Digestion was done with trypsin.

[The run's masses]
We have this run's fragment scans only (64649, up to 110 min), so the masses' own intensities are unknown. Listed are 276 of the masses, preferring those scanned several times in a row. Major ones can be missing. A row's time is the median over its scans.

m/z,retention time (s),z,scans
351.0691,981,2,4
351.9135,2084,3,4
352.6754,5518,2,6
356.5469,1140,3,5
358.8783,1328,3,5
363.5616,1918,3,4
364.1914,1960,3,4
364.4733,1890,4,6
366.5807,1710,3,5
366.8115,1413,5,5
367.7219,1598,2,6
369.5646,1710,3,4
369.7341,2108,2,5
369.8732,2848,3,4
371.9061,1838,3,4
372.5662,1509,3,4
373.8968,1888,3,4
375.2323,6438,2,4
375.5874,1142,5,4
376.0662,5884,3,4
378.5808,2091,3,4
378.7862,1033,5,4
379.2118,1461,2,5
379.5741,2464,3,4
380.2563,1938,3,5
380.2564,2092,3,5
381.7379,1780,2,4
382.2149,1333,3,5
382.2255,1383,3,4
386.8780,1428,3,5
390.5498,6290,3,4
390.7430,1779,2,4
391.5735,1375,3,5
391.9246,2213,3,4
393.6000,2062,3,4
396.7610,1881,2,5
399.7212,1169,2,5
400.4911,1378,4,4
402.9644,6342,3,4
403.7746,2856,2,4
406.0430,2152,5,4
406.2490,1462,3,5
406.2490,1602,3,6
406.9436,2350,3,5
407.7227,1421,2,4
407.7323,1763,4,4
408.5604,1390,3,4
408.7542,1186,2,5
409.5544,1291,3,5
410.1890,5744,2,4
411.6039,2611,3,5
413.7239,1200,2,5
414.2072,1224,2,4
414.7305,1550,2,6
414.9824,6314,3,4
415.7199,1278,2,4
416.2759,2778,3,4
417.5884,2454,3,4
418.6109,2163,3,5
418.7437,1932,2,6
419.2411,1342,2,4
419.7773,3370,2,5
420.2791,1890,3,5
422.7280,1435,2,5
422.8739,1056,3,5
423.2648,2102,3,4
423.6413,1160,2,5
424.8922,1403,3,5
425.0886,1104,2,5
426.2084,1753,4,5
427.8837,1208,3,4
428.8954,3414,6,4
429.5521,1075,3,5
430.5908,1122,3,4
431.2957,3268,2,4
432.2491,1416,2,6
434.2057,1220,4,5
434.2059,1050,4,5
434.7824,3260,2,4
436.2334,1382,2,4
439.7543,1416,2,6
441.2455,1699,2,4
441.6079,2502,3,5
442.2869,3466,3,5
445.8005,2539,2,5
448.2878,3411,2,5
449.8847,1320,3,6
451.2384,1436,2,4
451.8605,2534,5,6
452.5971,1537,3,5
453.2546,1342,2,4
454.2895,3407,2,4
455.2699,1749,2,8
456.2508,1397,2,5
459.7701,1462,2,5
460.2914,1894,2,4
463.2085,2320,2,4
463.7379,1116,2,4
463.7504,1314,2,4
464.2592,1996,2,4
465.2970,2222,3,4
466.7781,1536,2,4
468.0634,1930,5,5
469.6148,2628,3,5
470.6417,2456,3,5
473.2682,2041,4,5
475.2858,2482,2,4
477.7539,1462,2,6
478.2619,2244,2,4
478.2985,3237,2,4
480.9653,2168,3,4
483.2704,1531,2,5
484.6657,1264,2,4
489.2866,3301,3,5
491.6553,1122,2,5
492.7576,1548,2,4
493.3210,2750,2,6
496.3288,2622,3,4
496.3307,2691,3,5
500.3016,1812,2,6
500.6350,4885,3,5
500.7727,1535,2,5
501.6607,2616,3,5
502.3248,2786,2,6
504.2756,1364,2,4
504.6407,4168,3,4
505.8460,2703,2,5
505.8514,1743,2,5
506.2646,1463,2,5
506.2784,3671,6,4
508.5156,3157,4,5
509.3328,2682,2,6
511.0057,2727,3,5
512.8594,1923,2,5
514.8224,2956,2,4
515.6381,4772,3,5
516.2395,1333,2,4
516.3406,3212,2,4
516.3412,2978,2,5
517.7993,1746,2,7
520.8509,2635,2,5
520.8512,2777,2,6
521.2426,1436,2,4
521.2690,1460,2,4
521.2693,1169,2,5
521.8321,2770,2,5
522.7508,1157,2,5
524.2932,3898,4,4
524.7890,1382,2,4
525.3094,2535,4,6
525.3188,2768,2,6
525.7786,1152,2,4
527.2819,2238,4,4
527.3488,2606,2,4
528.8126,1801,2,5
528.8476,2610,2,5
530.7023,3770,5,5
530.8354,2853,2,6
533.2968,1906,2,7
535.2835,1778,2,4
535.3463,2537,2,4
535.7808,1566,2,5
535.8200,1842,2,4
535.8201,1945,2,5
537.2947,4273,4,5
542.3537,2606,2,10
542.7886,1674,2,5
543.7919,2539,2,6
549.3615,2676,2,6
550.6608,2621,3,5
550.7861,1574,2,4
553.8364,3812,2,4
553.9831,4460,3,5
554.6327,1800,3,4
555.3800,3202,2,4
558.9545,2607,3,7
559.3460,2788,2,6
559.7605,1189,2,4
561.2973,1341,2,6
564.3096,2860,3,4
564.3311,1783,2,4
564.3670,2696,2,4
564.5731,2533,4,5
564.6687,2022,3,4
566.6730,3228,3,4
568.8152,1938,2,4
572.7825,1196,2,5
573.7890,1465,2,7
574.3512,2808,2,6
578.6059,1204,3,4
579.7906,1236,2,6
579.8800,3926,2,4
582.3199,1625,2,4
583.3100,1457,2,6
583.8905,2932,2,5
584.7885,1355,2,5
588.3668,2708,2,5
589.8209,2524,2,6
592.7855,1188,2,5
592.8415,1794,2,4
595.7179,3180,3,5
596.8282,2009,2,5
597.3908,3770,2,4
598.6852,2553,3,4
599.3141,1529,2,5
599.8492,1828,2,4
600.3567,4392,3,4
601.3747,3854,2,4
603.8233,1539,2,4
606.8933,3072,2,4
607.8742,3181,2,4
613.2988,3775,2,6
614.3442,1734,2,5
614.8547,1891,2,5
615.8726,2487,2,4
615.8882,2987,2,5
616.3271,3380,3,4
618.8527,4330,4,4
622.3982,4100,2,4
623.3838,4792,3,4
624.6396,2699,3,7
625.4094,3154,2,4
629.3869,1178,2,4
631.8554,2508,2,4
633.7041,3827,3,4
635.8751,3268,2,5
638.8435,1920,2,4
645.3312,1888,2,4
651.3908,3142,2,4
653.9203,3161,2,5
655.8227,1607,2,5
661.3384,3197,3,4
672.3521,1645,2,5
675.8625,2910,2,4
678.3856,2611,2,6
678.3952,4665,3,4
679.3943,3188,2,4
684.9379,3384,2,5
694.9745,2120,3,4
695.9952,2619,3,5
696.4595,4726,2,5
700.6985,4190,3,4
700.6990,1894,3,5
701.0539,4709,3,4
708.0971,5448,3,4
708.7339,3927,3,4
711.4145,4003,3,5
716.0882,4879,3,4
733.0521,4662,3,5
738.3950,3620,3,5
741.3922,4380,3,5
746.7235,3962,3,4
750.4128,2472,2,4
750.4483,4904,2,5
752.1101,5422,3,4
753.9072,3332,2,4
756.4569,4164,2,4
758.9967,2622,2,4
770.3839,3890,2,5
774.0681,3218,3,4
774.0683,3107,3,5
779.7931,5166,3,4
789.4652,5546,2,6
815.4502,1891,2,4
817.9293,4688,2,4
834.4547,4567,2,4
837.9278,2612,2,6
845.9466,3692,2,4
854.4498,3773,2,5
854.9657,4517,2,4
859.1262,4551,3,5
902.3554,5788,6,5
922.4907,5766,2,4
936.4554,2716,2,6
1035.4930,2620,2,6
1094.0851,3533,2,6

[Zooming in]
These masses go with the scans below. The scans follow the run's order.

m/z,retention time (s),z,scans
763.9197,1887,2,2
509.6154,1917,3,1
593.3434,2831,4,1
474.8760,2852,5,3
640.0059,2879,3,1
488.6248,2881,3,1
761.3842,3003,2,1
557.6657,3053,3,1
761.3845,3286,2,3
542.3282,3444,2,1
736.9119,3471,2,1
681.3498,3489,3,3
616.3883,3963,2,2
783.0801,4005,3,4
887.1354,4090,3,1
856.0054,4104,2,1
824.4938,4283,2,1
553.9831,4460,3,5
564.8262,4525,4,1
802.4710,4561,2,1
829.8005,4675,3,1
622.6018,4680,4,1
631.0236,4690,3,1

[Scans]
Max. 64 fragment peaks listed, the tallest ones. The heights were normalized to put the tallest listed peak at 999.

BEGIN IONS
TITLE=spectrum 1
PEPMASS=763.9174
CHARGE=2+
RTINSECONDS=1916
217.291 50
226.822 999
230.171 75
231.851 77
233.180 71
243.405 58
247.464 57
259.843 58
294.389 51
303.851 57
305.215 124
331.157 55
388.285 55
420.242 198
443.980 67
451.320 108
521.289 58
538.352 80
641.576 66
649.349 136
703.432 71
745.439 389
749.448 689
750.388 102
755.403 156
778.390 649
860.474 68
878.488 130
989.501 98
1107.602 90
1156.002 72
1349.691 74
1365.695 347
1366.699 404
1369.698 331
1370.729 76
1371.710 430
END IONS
What it could be:
1. [+304.2071]-DTQEPNSK[+304.2071], near certain, 99%
Peak assignments:
749.448: y4
778.390: b4
420.242: b1
755.403: parent-NH3(2+)
649.349: b3
878.488: y5
305.215: intact tag
451.320: y1
1107.602: y7
538.352: y2
860.474: y5-H2O
521.289: b2

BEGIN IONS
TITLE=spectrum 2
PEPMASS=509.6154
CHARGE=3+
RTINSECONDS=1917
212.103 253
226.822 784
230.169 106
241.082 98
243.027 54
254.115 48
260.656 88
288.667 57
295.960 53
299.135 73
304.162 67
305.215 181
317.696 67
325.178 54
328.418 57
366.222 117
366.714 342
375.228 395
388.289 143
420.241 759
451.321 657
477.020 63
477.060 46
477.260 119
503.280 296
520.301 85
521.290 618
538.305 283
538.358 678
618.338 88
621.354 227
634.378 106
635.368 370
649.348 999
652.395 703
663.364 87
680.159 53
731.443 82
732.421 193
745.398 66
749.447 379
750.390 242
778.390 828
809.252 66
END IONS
The same neutral mass as scan 1, in a different charge state and at about the same time. The peaks in common include scan 1's b1, b2, b3, b4, y1, y2 and y4.
What it could be:
1. [+304.2071]-DTQEPNSK[+304.2071], near certain, 99%
Peak assignments:
649.348: b3
778.390: b4
420.241: b1
652.395: y3
538.358: y2
451.321: y1
521.290: b2
375.228: y4(2+)
749.447: y4
635.368: y3-NH3
366.714: y4-NH3(2+)
503.280: b2-H2O
212.103: int PN
621.354: a3
732.421: y4-NH3
305.215: intact tag
366.222: y4-H2O(2+)
731.443: y4-H2O
299.135: int PNS
317.696: y3-H2O(2+)

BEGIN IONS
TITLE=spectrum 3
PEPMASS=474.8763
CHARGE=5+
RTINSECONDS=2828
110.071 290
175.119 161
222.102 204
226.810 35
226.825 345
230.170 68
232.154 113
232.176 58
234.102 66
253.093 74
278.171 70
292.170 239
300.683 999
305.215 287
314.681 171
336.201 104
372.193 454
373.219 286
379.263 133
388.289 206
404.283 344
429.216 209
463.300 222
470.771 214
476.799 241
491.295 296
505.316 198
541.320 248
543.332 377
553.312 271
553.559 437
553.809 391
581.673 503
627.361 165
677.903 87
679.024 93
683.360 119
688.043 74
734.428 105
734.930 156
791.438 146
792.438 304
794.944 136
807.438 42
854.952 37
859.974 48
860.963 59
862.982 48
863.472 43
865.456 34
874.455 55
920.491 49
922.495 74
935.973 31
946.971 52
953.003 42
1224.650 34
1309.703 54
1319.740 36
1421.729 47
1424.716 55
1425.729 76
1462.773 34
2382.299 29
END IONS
What it could be:
1. [+304.2071]-WHDNK[+304.2071]EFK[+304.2071]PTR, near certain, 99%
Peak assignments:
581.673: y9(3+)
372.193: b3(2+)
543.332: y8(3+)
491.295: b1
110.071: Imm-H
305.215: intact tag
373.219: y3
541.320: y6(2+)
476.799: y5(2+)
463.300: a1
429.216: b4(2+)
505.316: y7(3+)
314.681: b2(2+)
627.361: y10(3+)
175.119: y1

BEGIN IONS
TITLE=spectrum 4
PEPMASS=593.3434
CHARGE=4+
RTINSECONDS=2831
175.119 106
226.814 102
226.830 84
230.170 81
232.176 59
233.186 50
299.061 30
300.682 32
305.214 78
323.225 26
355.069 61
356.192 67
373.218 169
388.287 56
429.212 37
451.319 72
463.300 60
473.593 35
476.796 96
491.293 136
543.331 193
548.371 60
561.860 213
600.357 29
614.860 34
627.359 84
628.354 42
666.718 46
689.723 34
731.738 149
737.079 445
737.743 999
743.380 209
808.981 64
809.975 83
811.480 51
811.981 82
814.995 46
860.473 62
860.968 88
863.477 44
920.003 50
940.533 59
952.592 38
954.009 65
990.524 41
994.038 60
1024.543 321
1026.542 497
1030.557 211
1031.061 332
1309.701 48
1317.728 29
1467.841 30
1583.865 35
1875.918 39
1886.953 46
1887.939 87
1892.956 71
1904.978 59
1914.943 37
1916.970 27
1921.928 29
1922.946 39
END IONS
The same neutral mass as scan 3, in a different charge state and at about the same time. The peaks in common include that scan's b1, b4(2+), y1, y3, y5(2+), y8(3+) and y10(3+).
What it could be:
1. [+304.2071]-WHDNK[+304.2071]EFK[+304.2071]PTR, near certain, 99%
Peak assignments:
743.380: b3
543.331: y8(3+)
373.218: y3
491.293: b1
175.119: y1
476.796: y5(2+)
627.359: y10(3+)
305.214: intact tag
356.192: y3-NH3
463.300: a1
940.533: y10(2+)
666.718: b8(3+)
863.477: y9-NH3(2+)
628.354: b2
952.592: y5
429.212: b4(2+)
473.593: b6(3+)
600.357: a2

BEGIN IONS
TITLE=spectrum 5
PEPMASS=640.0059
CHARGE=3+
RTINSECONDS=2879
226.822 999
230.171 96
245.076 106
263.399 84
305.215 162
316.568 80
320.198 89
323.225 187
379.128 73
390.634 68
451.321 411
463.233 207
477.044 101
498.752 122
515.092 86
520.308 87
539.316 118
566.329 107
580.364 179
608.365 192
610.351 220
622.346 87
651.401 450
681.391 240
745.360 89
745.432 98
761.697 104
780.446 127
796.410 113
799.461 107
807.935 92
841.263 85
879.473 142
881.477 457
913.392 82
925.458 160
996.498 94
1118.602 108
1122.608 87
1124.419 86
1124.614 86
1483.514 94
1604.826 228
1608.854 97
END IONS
What it could be:
1. [+304.2071]-YAAAN[+0.9840]EAAAEAEK[+304.2071], near certain, 99%
Peak assignments:
651.401: y3
451.321: y1
681.391: b4
610.351: b3
580.364: y2
305.215: intact tag
925.458: b6
780.446: y4
539.316: b2
796.410: b5
996.498: b7
1122.608: y8

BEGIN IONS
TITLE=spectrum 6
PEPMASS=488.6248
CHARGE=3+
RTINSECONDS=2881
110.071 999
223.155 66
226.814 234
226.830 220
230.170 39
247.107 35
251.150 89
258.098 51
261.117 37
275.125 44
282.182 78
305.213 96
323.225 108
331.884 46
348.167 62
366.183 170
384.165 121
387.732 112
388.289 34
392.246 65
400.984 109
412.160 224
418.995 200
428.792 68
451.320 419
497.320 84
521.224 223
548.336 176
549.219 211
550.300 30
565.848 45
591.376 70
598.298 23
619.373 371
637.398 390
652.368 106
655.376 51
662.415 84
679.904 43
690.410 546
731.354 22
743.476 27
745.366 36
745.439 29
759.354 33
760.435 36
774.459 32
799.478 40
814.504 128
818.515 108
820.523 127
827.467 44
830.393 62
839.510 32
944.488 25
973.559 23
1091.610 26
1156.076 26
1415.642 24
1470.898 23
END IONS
What it could be:
1. [+304.2071]-SVGAAHWK[+304.2071], near certain, 99%
Peak assignments:
110.071: Imm-H
690.410: b5
451.320: y1
637.398: y2
619.373: b4
548.336: b3
387.732: y3(2+)
305.213: intact tag
662.415: a5
591.376: a4
392.246: b1
827.467: b6
799.478: a6
774.459: y3
973.559: y6

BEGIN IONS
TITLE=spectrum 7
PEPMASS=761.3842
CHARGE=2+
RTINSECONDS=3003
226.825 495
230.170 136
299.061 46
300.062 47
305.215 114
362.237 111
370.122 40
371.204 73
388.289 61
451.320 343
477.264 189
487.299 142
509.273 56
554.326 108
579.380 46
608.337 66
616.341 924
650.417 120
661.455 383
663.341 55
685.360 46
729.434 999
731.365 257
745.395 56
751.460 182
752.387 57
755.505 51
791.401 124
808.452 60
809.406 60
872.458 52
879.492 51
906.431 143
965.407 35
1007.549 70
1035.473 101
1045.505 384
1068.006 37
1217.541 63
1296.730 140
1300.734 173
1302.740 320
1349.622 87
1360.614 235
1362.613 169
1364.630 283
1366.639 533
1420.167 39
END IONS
What it could be:
1. [+304.2071]-GDWQN[+0.9840]EVNVR, near certain, 99%
Peak assignments:
616.341: y5
1045.505: y8
731.365: y6
477.264: b2
906.431: b5
487.299: y4
791.401: b4
305.215: intact tag
362.237: b1
1035.473: b6
371.204: y3-NH3
752.387: parent-H2O(2+)
663.341: b3

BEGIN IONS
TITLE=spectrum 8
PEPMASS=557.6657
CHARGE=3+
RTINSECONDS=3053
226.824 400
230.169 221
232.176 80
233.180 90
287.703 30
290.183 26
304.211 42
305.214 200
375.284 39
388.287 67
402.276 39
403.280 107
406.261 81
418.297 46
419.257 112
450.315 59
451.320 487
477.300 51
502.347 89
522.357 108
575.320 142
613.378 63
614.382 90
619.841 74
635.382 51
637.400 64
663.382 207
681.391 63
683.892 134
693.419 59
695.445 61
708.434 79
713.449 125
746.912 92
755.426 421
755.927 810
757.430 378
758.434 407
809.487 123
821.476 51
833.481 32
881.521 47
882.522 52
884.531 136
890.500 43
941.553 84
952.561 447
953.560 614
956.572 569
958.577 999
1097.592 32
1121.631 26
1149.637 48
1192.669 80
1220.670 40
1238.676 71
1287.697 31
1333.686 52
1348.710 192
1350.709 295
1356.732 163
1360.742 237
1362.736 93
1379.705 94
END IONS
What it could be:
1. [+304.2071]-IRFEGAGNAK[+304.2071], likely, 70%
2. [+304.2071]-LRFEGAGNAK[+304.2071], long shot, 20%
Mass alone cannot separate the I and L versions.
Peak assignments, assuming the first:
451.320: y1
305.214: intact tag
575.320: b8(2+)
522.357: y2
1192.669: a9
693.419: y4
821.476: y6
1149.637: b8
418.297: b1
890.500: b5-NH3
1220.670: b9
833.481: b4-NH3
1097.592: y8
287.703: b2(2+)
1121.631: a8

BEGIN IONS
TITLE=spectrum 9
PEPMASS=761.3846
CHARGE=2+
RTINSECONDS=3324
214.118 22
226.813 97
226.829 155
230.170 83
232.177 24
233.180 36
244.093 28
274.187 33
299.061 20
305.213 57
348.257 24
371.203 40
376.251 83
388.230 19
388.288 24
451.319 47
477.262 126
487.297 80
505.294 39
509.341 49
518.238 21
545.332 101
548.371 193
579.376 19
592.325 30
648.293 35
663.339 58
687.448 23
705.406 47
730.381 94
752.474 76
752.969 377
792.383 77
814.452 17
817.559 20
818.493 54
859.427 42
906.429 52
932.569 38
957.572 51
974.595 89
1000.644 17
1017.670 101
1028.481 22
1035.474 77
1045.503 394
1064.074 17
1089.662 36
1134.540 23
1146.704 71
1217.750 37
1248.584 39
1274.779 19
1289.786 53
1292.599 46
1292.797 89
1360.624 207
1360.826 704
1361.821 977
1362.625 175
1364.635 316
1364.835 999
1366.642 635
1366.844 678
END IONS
The same precursor as scan 7, but 5 min later. A modification may sit on another residue here, which would move the fragments between the two sites. The peaks in common include that scan's b2, b3, b5, b6, y4 and y8.
What it could be:
1. [+304.2071]-GDWQ[+0.9840]NEVNVR, very likely, 90%
Peak assignments:
1045.503: y8
477.262: b2
730.381: y6
487.297: y4
1035.474: b6
792.383: b4
663.339: b3
305.213: intact tag
906.429: b5
859.427: y7
371.203: y3-NH3
1248.584: b8
274.187: y2
1134.540: b7
1028.481: y8-NH3
388.230: y3

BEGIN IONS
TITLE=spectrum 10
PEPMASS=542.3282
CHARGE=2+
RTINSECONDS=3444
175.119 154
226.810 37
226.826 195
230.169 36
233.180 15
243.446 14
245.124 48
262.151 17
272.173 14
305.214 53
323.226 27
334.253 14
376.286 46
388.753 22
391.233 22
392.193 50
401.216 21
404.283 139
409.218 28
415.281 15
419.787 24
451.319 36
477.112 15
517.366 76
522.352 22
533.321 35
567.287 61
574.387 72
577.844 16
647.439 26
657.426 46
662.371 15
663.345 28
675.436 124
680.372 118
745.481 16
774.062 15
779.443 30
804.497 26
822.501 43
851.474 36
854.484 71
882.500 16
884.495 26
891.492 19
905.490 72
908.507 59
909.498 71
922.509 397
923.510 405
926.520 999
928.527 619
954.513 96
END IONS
What it could be:
1. [+304.2071]-VIGTFSR, near certain, 99%
Peak assignments:
175.119: y1
404.283: b1
675.436: b4
680.372: y6
517.366: b2
574.387: b3
567.287: y5
305.214: intact tag
392.193: y3-NH3
245.124: y2-NH3
657.426: b4-H2O
376.286: a1
822.501: b5
533.321: parent-H2O(2+)
409.218: y3
663.345: y6-NH3
804.497: b5-H2O
647.439: a4
262.151: y2

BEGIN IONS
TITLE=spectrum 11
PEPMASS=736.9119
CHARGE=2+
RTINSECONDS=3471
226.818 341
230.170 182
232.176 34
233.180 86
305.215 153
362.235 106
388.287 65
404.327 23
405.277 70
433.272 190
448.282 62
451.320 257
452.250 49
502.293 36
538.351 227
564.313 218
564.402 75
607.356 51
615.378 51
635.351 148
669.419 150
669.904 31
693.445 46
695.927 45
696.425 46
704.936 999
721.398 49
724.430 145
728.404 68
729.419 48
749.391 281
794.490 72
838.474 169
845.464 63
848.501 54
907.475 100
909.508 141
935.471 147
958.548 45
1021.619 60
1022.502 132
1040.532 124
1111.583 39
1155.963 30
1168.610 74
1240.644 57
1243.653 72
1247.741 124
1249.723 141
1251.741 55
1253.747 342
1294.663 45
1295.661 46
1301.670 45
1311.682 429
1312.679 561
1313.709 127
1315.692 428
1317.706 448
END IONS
What it could be:
1. [+304.2071]-GAMANWSK[+304.2071], near certain, 99%
Peak assignments:
749.391: b5
451.320: y1
538.351: y2
564.313: b3
433.272: b2
838.474: y4
305.215: intact tag
635.351: b4
935.471: b6
724.430: y3
909.508: y5
1022.502: b7
362.235: b1
907.475: a6
405.277: a2
728.404: parent-NH3(2+)
607.356: a4
721.398: a5
1111.583: y7

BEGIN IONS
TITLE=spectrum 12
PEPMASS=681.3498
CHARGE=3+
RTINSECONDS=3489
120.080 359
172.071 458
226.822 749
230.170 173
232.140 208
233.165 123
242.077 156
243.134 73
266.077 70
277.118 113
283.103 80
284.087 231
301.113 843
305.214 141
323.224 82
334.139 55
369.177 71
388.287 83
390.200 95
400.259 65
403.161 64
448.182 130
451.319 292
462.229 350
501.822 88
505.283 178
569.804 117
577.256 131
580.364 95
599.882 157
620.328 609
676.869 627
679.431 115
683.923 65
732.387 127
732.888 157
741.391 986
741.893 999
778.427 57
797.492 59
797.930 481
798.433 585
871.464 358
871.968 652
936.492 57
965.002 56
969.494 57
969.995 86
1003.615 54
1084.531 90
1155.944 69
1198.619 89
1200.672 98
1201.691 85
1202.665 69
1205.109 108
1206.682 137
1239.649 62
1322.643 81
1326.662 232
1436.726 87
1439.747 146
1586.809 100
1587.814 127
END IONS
What it could be:
1. NGEFIEITEK[+304.2071]DTEGR, near certain, 99%
Peak assignments:
741.893: y10(2+) 13C
741.391: y10(2+)
301.113: b3
871.968: y12(2+) 13C
676.869: y9(2+)
620.328: y8(2+)
798.433: y11(2+) 13C
797.930: y11(2+)
172.071: b2
120.080: Imm-F
871.464: y12(2+)
462.229: y4
284.087: b3-NH3
232.140: y2
505.283: y6(2+)
732.888: y10-H2O(2+) 13C
305.214: intact tag
577.256: y5
448.182: b4
732.387: y10-H2O(2+)
569.804: y7(2+)
277.118: int EF
390.200: int EFI
283.103: b3-H2O
243.134: int IE
1239.649: y8
778.427: int TEK[+304.2071]D
334.139: int GEF

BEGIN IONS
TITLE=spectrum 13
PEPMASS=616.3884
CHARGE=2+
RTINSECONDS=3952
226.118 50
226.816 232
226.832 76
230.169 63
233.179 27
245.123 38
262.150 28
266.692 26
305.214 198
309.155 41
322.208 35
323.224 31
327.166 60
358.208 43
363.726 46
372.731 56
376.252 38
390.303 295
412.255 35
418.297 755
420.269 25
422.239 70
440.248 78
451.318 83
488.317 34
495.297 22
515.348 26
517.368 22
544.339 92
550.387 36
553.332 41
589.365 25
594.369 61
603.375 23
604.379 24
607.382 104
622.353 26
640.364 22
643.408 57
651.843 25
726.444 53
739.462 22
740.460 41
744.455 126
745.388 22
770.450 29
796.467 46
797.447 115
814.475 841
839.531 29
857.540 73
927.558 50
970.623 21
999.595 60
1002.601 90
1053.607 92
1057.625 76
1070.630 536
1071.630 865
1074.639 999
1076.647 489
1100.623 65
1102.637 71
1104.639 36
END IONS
What it could be:
1. [+304.2071]-IPQTILSR, near certain, 99%
Peak assignments:
814.475: y7
418.297: b1
390.303: a1
305.214: intact tag
744.455: b4
797.447: y7-NH3
607.382: parent-H2O(2+)
440.248: int PQTI
857.540: b5
327.166: int PQT
643.408: b3
726.444: b4-H2O
796.467: y7-H2O
358.208: y3-NH3
553.332: int PQTIL
309.155: int PQT-H2O
245.123: y2-NH3
488.317: y4
839.531: b5-H2O
262.150: y2
515.348: b2
589.365: y5
640.364: int PQTILS
970.623: b6

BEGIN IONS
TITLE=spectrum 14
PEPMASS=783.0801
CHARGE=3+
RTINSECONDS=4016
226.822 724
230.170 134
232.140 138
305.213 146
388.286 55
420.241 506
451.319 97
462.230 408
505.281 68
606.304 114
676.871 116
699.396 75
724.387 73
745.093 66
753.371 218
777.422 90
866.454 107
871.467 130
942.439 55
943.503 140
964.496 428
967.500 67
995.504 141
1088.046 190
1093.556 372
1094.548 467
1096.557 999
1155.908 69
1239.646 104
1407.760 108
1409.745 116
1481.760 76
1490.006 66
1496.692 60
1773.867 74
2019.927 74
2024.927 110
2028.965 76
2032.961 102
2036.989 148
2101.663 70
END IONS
Relative to scan 12, this peptide measures about 305.19 Da heavier. Recurring here: that scan's y2, y4, y6(2+), y8, y9(2+) and y12(2+). Moved by the same mass: scan 12's b3 to 606.304, b4 to 753.371.
What it could be:
1. [+304.2071]-N[+0.9840]GEFIEITEK[+304.2071]DTEGR, near certain, 99%
Peak assignments:
420.241: b1
964.496: y14(2+)
462.230: y4
753.371: b4
305.213: intact tag
995.504: b6
943.503: b11(2+)
232.140: y2
871.467: y12(2+)
676.871: y9(2+)
606.304: b3
866.454: b5
1239.646: y8
1481.760: y10
505.281: y6(2+)
967.500: a6

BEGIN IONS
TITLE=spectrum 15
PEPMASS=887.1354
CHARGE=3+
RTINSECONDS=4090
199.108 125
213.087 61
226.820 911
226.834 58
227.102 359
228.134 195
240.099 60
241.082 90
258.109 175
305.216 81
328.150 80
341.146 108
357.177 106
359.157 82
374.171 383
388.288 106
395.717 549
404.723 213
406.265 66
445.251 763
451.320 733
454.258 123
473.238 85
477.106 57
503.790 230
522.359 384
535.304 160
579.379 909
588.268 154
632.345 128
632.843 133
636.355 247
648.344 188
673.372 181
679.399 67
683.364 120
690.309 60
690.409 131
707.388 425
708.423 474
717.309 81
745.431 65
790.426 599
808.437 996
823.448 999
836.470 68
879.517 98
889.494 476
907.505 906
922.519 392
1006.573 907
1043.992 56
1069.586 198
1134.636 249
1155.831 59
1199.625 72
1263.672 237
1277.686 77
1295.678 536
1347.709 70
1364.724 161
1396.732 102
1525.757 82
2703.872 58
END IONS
What it could be:
1. [+304.2071]-TETATVVQETPEFVDEGAK[+304.2071], near certain, 99%
Peak assignments:
823.448: y5
808.437: b5
579.379: y3
1006.573: b7
907.505: b6
451.320: y1
790.426: b5-H2O
1295.678: y9
889.494: b6-H2O
708.423: y4
707.388: b4
922.519: y6
522.359: y2
374.171: int PEF
227.102: int PE
1134.636: b8
636.355: b3
1263.672: b9
1069.586: y7
228.134: int VQ
648.344: y9(2+)
258.109: int QE
1364.724: b10
535.304: b2
588.268: int PEFVD
690.409: y4-H2O
199.108: int TP
341.146: int QET-H2O
357.177: int VQE
1396.732: y10
473.238: int PEFV
1525.757: y11
359.157: int QET
305.216: intact tag
717.309: int PEFVDE
328.150: int ETP
679.399: a4
406.265: b1
240.099: int QE-H2O

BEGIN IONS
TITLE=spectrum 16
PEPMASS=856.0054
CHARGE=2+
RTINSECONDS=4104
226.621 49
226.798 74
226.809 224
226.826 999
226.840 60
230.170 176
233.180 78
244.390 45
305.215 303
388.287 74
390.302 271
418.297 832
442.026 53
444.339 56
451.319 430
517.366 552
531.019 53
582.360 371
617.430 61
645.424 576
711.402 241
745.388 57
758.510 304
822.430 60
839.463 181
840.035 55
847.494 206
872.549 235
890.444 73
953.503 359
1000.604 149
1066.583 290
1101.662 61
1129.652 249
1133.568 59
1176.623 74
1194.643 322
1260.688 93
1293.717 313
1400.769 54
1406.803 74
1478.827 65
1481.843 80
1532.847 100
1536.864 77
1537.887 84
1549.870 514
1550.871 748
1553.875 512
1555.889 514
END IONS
What it could be:
1. [+304.2071]-LVQLNQEMK[+304.2071], near certain, 99%
Peak assignments:
418.297: b1
645.424: b3
517.366: b2
451.319: y1
582.360: y2
953.503: y5
1194.643: y7
1293.717: y8
758.510: b4
305.215: intact tag
1066.583: y6
390.302: a1
1129.652: b7
711.402: y3
872.549: b5
847.494: parent-NH3(2+)
839.463: y4
1000.604: b6
1260.688: b8
1176.623: y7-H2O
1101.662: a7
617.430: a3
822.430: y4-NH3

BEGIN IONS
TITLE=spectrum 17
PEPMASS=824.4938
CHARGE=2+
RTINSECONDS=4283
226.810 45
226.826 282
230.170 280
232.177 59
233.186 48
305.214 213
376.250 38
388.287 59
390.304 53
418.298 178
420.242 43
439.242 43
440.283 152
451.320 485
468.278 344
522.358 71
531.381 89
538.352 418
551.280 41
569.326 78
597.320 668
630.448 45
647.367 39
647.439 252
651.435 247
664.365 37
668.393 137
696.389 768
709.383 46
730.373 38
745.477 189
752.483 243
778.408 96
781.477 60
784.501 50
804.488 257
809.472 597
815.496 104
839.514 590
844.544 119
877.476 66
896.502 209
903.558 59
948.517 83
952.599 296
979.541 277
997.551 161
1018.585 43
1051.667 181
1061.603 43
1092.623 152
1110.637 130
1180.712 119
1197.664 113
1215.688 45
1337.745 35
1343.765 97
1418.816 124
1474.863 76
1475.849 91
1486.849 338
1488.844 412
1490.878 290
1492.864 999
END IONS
What it could be:
1. [+304.2071]-YEVISTLSK[+304.2071], near certain, 99%
Peak assignments:
696.389: b3
597.320: b2
809.472: b4
839.514: y5
451.320: y1
538.352: y2
468.278: b1
952.599: y6
979.541: b6-H2O
651.435: y3
752.483: y4
305.214: intact tag
896.502: b5
1051.667: y7
997.551: b6
440.283: a1
1092.623: b7-H2O
668.393: a3
1110.637: b7
1180.712: y8
1197.664: b8
815.496: parent-H2O(2+)
569.326: a2
781.477: a4

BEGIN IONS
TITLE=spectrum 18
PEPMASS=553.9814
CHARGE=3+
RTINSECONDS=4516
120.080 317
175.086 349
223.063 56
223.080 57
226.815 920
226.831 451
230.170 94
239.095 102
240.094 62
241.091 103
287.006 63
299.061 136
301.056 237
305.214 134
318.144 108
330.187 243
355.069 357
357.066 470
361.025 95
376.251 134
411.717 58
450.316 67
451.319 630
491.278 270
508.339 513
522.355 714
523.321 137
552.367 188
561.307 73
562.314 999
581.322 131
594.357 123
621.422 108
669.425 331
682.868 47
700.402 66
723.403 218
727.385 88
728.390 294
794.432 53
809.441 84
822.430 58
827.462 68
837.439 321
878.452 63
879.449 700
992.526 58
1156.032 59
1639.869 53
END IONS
What it could be: no confident match

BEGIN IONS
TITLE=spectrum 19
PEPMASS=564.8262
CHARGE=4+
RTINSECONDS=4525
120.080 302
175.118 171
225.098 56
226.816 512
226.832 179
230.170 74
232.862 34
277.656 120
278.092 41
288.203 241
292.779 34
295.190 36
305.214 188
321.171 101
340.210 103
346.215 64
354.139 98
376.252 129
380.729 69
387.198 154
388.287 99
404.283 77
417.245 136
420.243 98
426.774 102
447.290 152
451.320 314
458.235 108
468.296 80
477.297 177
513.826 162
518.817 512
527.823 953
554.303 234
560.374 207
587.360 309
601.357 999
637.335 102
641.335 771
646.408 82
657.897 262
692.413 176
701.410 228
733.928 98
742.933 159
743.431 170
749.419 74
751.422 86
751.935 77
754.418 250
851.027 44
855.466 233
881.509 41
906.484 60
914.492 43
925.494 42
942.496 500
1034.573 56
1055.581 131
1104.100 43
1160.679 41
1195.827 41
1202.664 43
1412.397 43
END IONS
What it could be:
1. [+304.2071]-DK[+304.2071]TTFISTISHELR, near certain, 99%
Peak assignments:
601.357: b5(2+)
527.823: b4(2+)
641.335: y5
518.817: b4-H2O(2+)
942.496: y8
120.080: Imm-F
657.897: b6(2+)
754.418: y6
288.203: y2
554.303: y4
855.466: y7
701.410: b7(2+)
305.214: intact tag
477.297: b3(2+)
692.413: b7-H2O(2+)
175.118: y1
743.431: b8-NH3(2+)
742.933: b8-H2O(2+)
417.245: y3
1055.581: y9
277.656: y4(2+)
426.774: b2(2+)
321.171: y5(2+)
420.243: b1
354.139: int SHE
468.296: b3-H2O(2+)
751.935: b8(2+)
225.098: int SH

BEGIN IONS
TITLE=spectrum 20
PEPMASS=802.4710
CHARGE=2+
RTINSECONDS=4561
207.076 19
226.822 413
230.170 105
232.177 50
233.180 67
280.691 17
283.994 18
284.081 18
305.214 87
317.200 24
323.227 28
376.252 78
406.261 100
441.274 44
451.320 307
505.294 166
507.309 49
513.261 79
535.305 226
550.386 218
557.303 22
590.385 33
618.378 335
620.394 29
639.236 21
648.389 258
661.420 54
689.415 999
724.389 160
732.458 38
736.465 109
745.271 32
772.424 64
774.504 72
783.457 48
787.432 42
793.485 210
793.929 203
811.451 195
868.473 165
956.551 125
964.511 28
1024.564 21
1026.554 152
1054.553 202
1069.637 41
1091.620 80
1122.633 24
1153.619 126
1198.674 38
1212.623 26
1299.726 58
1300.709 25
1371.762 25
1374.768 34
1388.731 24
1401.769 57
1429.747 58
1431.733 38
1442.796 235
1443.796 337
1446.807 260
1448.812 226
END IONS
What it could be:
1. [+304.2071]-TELYGWVK[+304.2071], near certain, 99%
Peak assignments:
451.320: y1
648.389: b3
535.305: b2
550.386: y2
793.485: y4
1054.553: b6
811.451: b4
868.473: b5
1026.554: a6
1153.619: b7
956.551: y5
736.465: y3
406.261: b1
305.214: intact tag
507.309: a2
783.457: a4
1069.637: y6
1198.674: y7
620.394: a3

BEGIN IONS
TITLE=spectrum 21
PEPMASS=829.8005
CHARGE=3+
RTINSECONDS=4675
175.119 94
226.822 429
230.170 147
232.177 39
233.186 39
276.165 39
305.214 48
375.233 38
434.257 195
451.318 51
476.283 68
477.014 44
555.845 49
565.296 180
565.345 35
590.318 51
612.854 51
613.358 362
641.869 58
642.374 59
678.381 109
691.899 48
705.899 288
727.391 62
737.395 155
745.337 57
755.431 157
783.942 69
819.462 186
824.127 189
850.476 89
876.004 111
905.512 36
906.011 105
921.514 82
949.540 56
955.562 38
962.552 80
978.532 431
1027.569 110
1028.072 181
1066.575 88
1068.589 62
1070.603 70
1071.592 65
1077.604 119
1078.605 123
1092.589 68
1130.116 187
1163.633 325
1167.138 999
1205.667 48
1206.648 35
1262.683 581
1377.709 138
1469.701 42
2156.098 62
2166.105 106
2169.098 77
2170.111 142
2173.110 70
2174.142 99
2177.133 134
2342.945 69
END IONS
What it could be:
1. [+304.2071]-EMIK[+304.2071]DGQVGAIFNTVTR, near certain, 99%
Peak assignments:
1262.683: y12
978.532: y9
613.358: b5(2+)
705.899: b7(2+)
434.257: b1
824.127: parent-NH3(3+)
819.462: b10(2+)
1028.072: y16(2+) 13C
565.296: b2
755.431: b8(2+)
737.395: y6
1377.709: y13
1078.605: y10 13C
1077.604: y10
876.004: b11(2+)
1027.569: y16(2+)
678.381: b3
175.119: y1
850.476: y7
921.514: y8
783.942: b9(2+)
476.283: y4
642.374: b6(2+) 13C
641.869: b6(2+)
949.540: b12(2+)
555.845: b4(2+)
305.214: intact tag
1205.667: y11
276.165: y2
375.233: y3
905.512: y14(2+)

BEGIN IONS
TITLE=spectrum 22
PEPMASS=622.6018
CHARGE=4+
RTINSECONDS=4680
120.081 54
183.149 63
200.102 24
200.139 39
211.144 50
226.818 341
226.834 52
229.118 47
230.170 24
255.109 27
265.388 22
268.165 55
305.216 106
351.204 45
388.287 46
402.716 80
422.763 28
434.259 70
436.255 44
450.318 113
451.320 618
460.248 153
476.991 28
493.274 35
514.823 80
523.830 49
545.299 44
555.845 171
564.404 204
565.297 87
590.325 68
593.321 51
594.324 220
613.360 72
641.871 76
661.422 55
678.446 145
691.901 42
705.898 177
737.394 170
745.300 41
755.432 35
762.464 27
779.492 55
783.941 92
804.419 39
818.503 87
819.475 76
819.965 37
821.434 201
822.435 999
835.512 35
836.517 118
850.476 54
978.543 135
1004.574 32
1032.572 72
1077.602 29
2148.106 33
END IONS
Same neutral mass as scan 21, at another charge and at about the same time. The peaks in common include scan 21's b6(2+), b7(2+), b8(2+), b9(2+), y6, y7, y9 and y10.
What it could be:
1. [+304.2071]-EMIK[+304.2071]DGQVGAIFNTVTR, near certain, 99%
Peak assignments:
594.324: y11-H2O(2+)
705.898: b7(2+)
555.845: b4(2+)
737.394: y6
978.543: y9
305.216: intact tag
783.941: b9(2+)
565.297: b2
641.871: b6(2+)
613.360: b5(2+)
434.259: b1
590.325: y5
661.422: int IK[+304.2071]D
850.476: y7
120.081: Imm-F
755.432: b8(2+)
1077.602: y10
Another precursor seems to contribute: [+304.2071]-MGTLDPLGTNIK[+304.2071]/3 at m/z 623.37, with y1 451.320, b2 493.274, y2 564.404, y3 678.446, y4 779.492, b5 822.435, y5 836.517, b7 1032.572

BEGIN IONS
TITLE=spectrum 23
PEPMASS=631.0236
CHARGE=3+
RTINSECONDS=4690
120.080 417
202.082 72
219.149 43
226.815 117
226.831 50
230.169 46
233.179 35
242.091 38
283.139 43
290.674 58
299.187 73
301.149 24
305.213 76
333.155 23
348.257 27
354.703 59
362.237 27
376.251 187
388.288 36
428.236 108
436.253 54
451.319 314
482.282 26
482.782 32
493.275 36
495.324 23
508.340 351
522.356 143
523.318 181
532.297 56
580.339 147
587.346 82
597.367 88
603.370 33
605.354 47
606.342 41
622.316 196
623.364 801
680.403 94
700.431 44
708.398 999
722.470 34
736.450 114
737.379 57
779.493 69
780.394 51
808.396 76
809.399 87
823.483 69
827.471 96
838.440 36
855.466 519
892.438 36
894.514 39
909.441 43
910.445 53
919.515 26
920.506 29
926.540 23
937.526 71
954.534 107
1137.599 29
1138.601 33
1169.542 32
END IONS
What it could be:
1. [+304.2071]-AFGQFVNSLN[+0.9840]GK[+304.2071], near certain, 99%
Peak assignments:
708.398: b4
623.364: y3
855.466: b5
120.080: Imm-F
508.340: y2
451.319: y1
376.251: b1
523.318: b2
580.339: b3
736.450: y4
954.534: b6
827.471: a5
680.403: a4
305.213: intact tag
202.082: int NS
937.526: y6
823.483: y5
605.354: y3-H2O
283.139: int VNS-H2O
606.342: y3-NH3
838.440: b5-NH3
1138.601: b8-H2O 13C
920.506: y6-NH3
1137.599: b8-H2O
348.257: a1
919.515: y6-H2O
301.149: int VNS
926.540: a6
333.155: int FGQ
495.324: a2

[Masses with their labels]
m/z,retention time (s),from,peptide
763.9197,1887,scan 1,[+304.2071]-DTQEPNSK[+304.2071]
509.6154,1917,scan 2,[+304.2071]-DTQEPNSK[+304.2071]
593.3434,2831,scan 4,[+304.2071]-WHDNK[+304.2071]EFK[+304.2071]PTR
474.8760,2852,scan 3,[+304.2071]-WHDNK[+304.2071]EFK[+304.2071]PTR
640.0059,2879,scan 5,[+304.2071]-YAAAN[+0.9840]EAAAEAEK[+304.2071]
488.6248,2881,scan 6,[+304.2071]-SVGAAHWK[+304.2071]
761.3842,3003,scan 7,[+304.2071]-GDWQN[+0.9840]EVNVR
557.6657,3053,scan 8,[+304.2071]-IRFEGAGNAK[+304.2071] (I or L uncertain)
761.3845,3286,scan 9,[+304.2071]-GDWQ[+0.9840]NEVNVR
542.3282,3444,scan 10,[+304.2071]-VIGTFSR
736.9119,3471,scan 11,[+304.2071]-GAMANWSK[+304.2071]
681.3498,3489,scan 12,NGEFIEITEK[+304.2071]DTEGR
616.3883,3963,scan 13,[+304.2071]-IPQTILSR
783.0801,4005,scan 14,[+304.2071]-N[+0.9840]GEFIEITEK[+304.2071]DTEGR
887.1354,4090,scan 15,[+304.2071]-TETATVVQETPEFVDEGAK[+304.2071]
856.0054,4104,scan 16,[+304.2071]-LVQLNQEMK[+304.2071]
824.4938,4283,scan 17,[+304.2071]-YEVISTLSK[+304.2071]
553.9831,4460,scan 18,unknown
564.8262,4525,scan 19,[+304.2071]-DK[+304.2071]TTFISTISHELR
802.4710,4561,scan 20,[+304.2071]-TELYGWVK[+304.2071]
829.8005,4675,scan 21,[+304.2071]-EMIK[+304.2071]DGQVGAIFNTVTR
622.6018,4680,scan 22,[+304.2071]-EMIK[+304.2071]DGQVGAIFNTVTR
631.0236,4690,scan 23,[+304.2071]-AFGQFVNSLN[+0.9840]GK[+304.2071]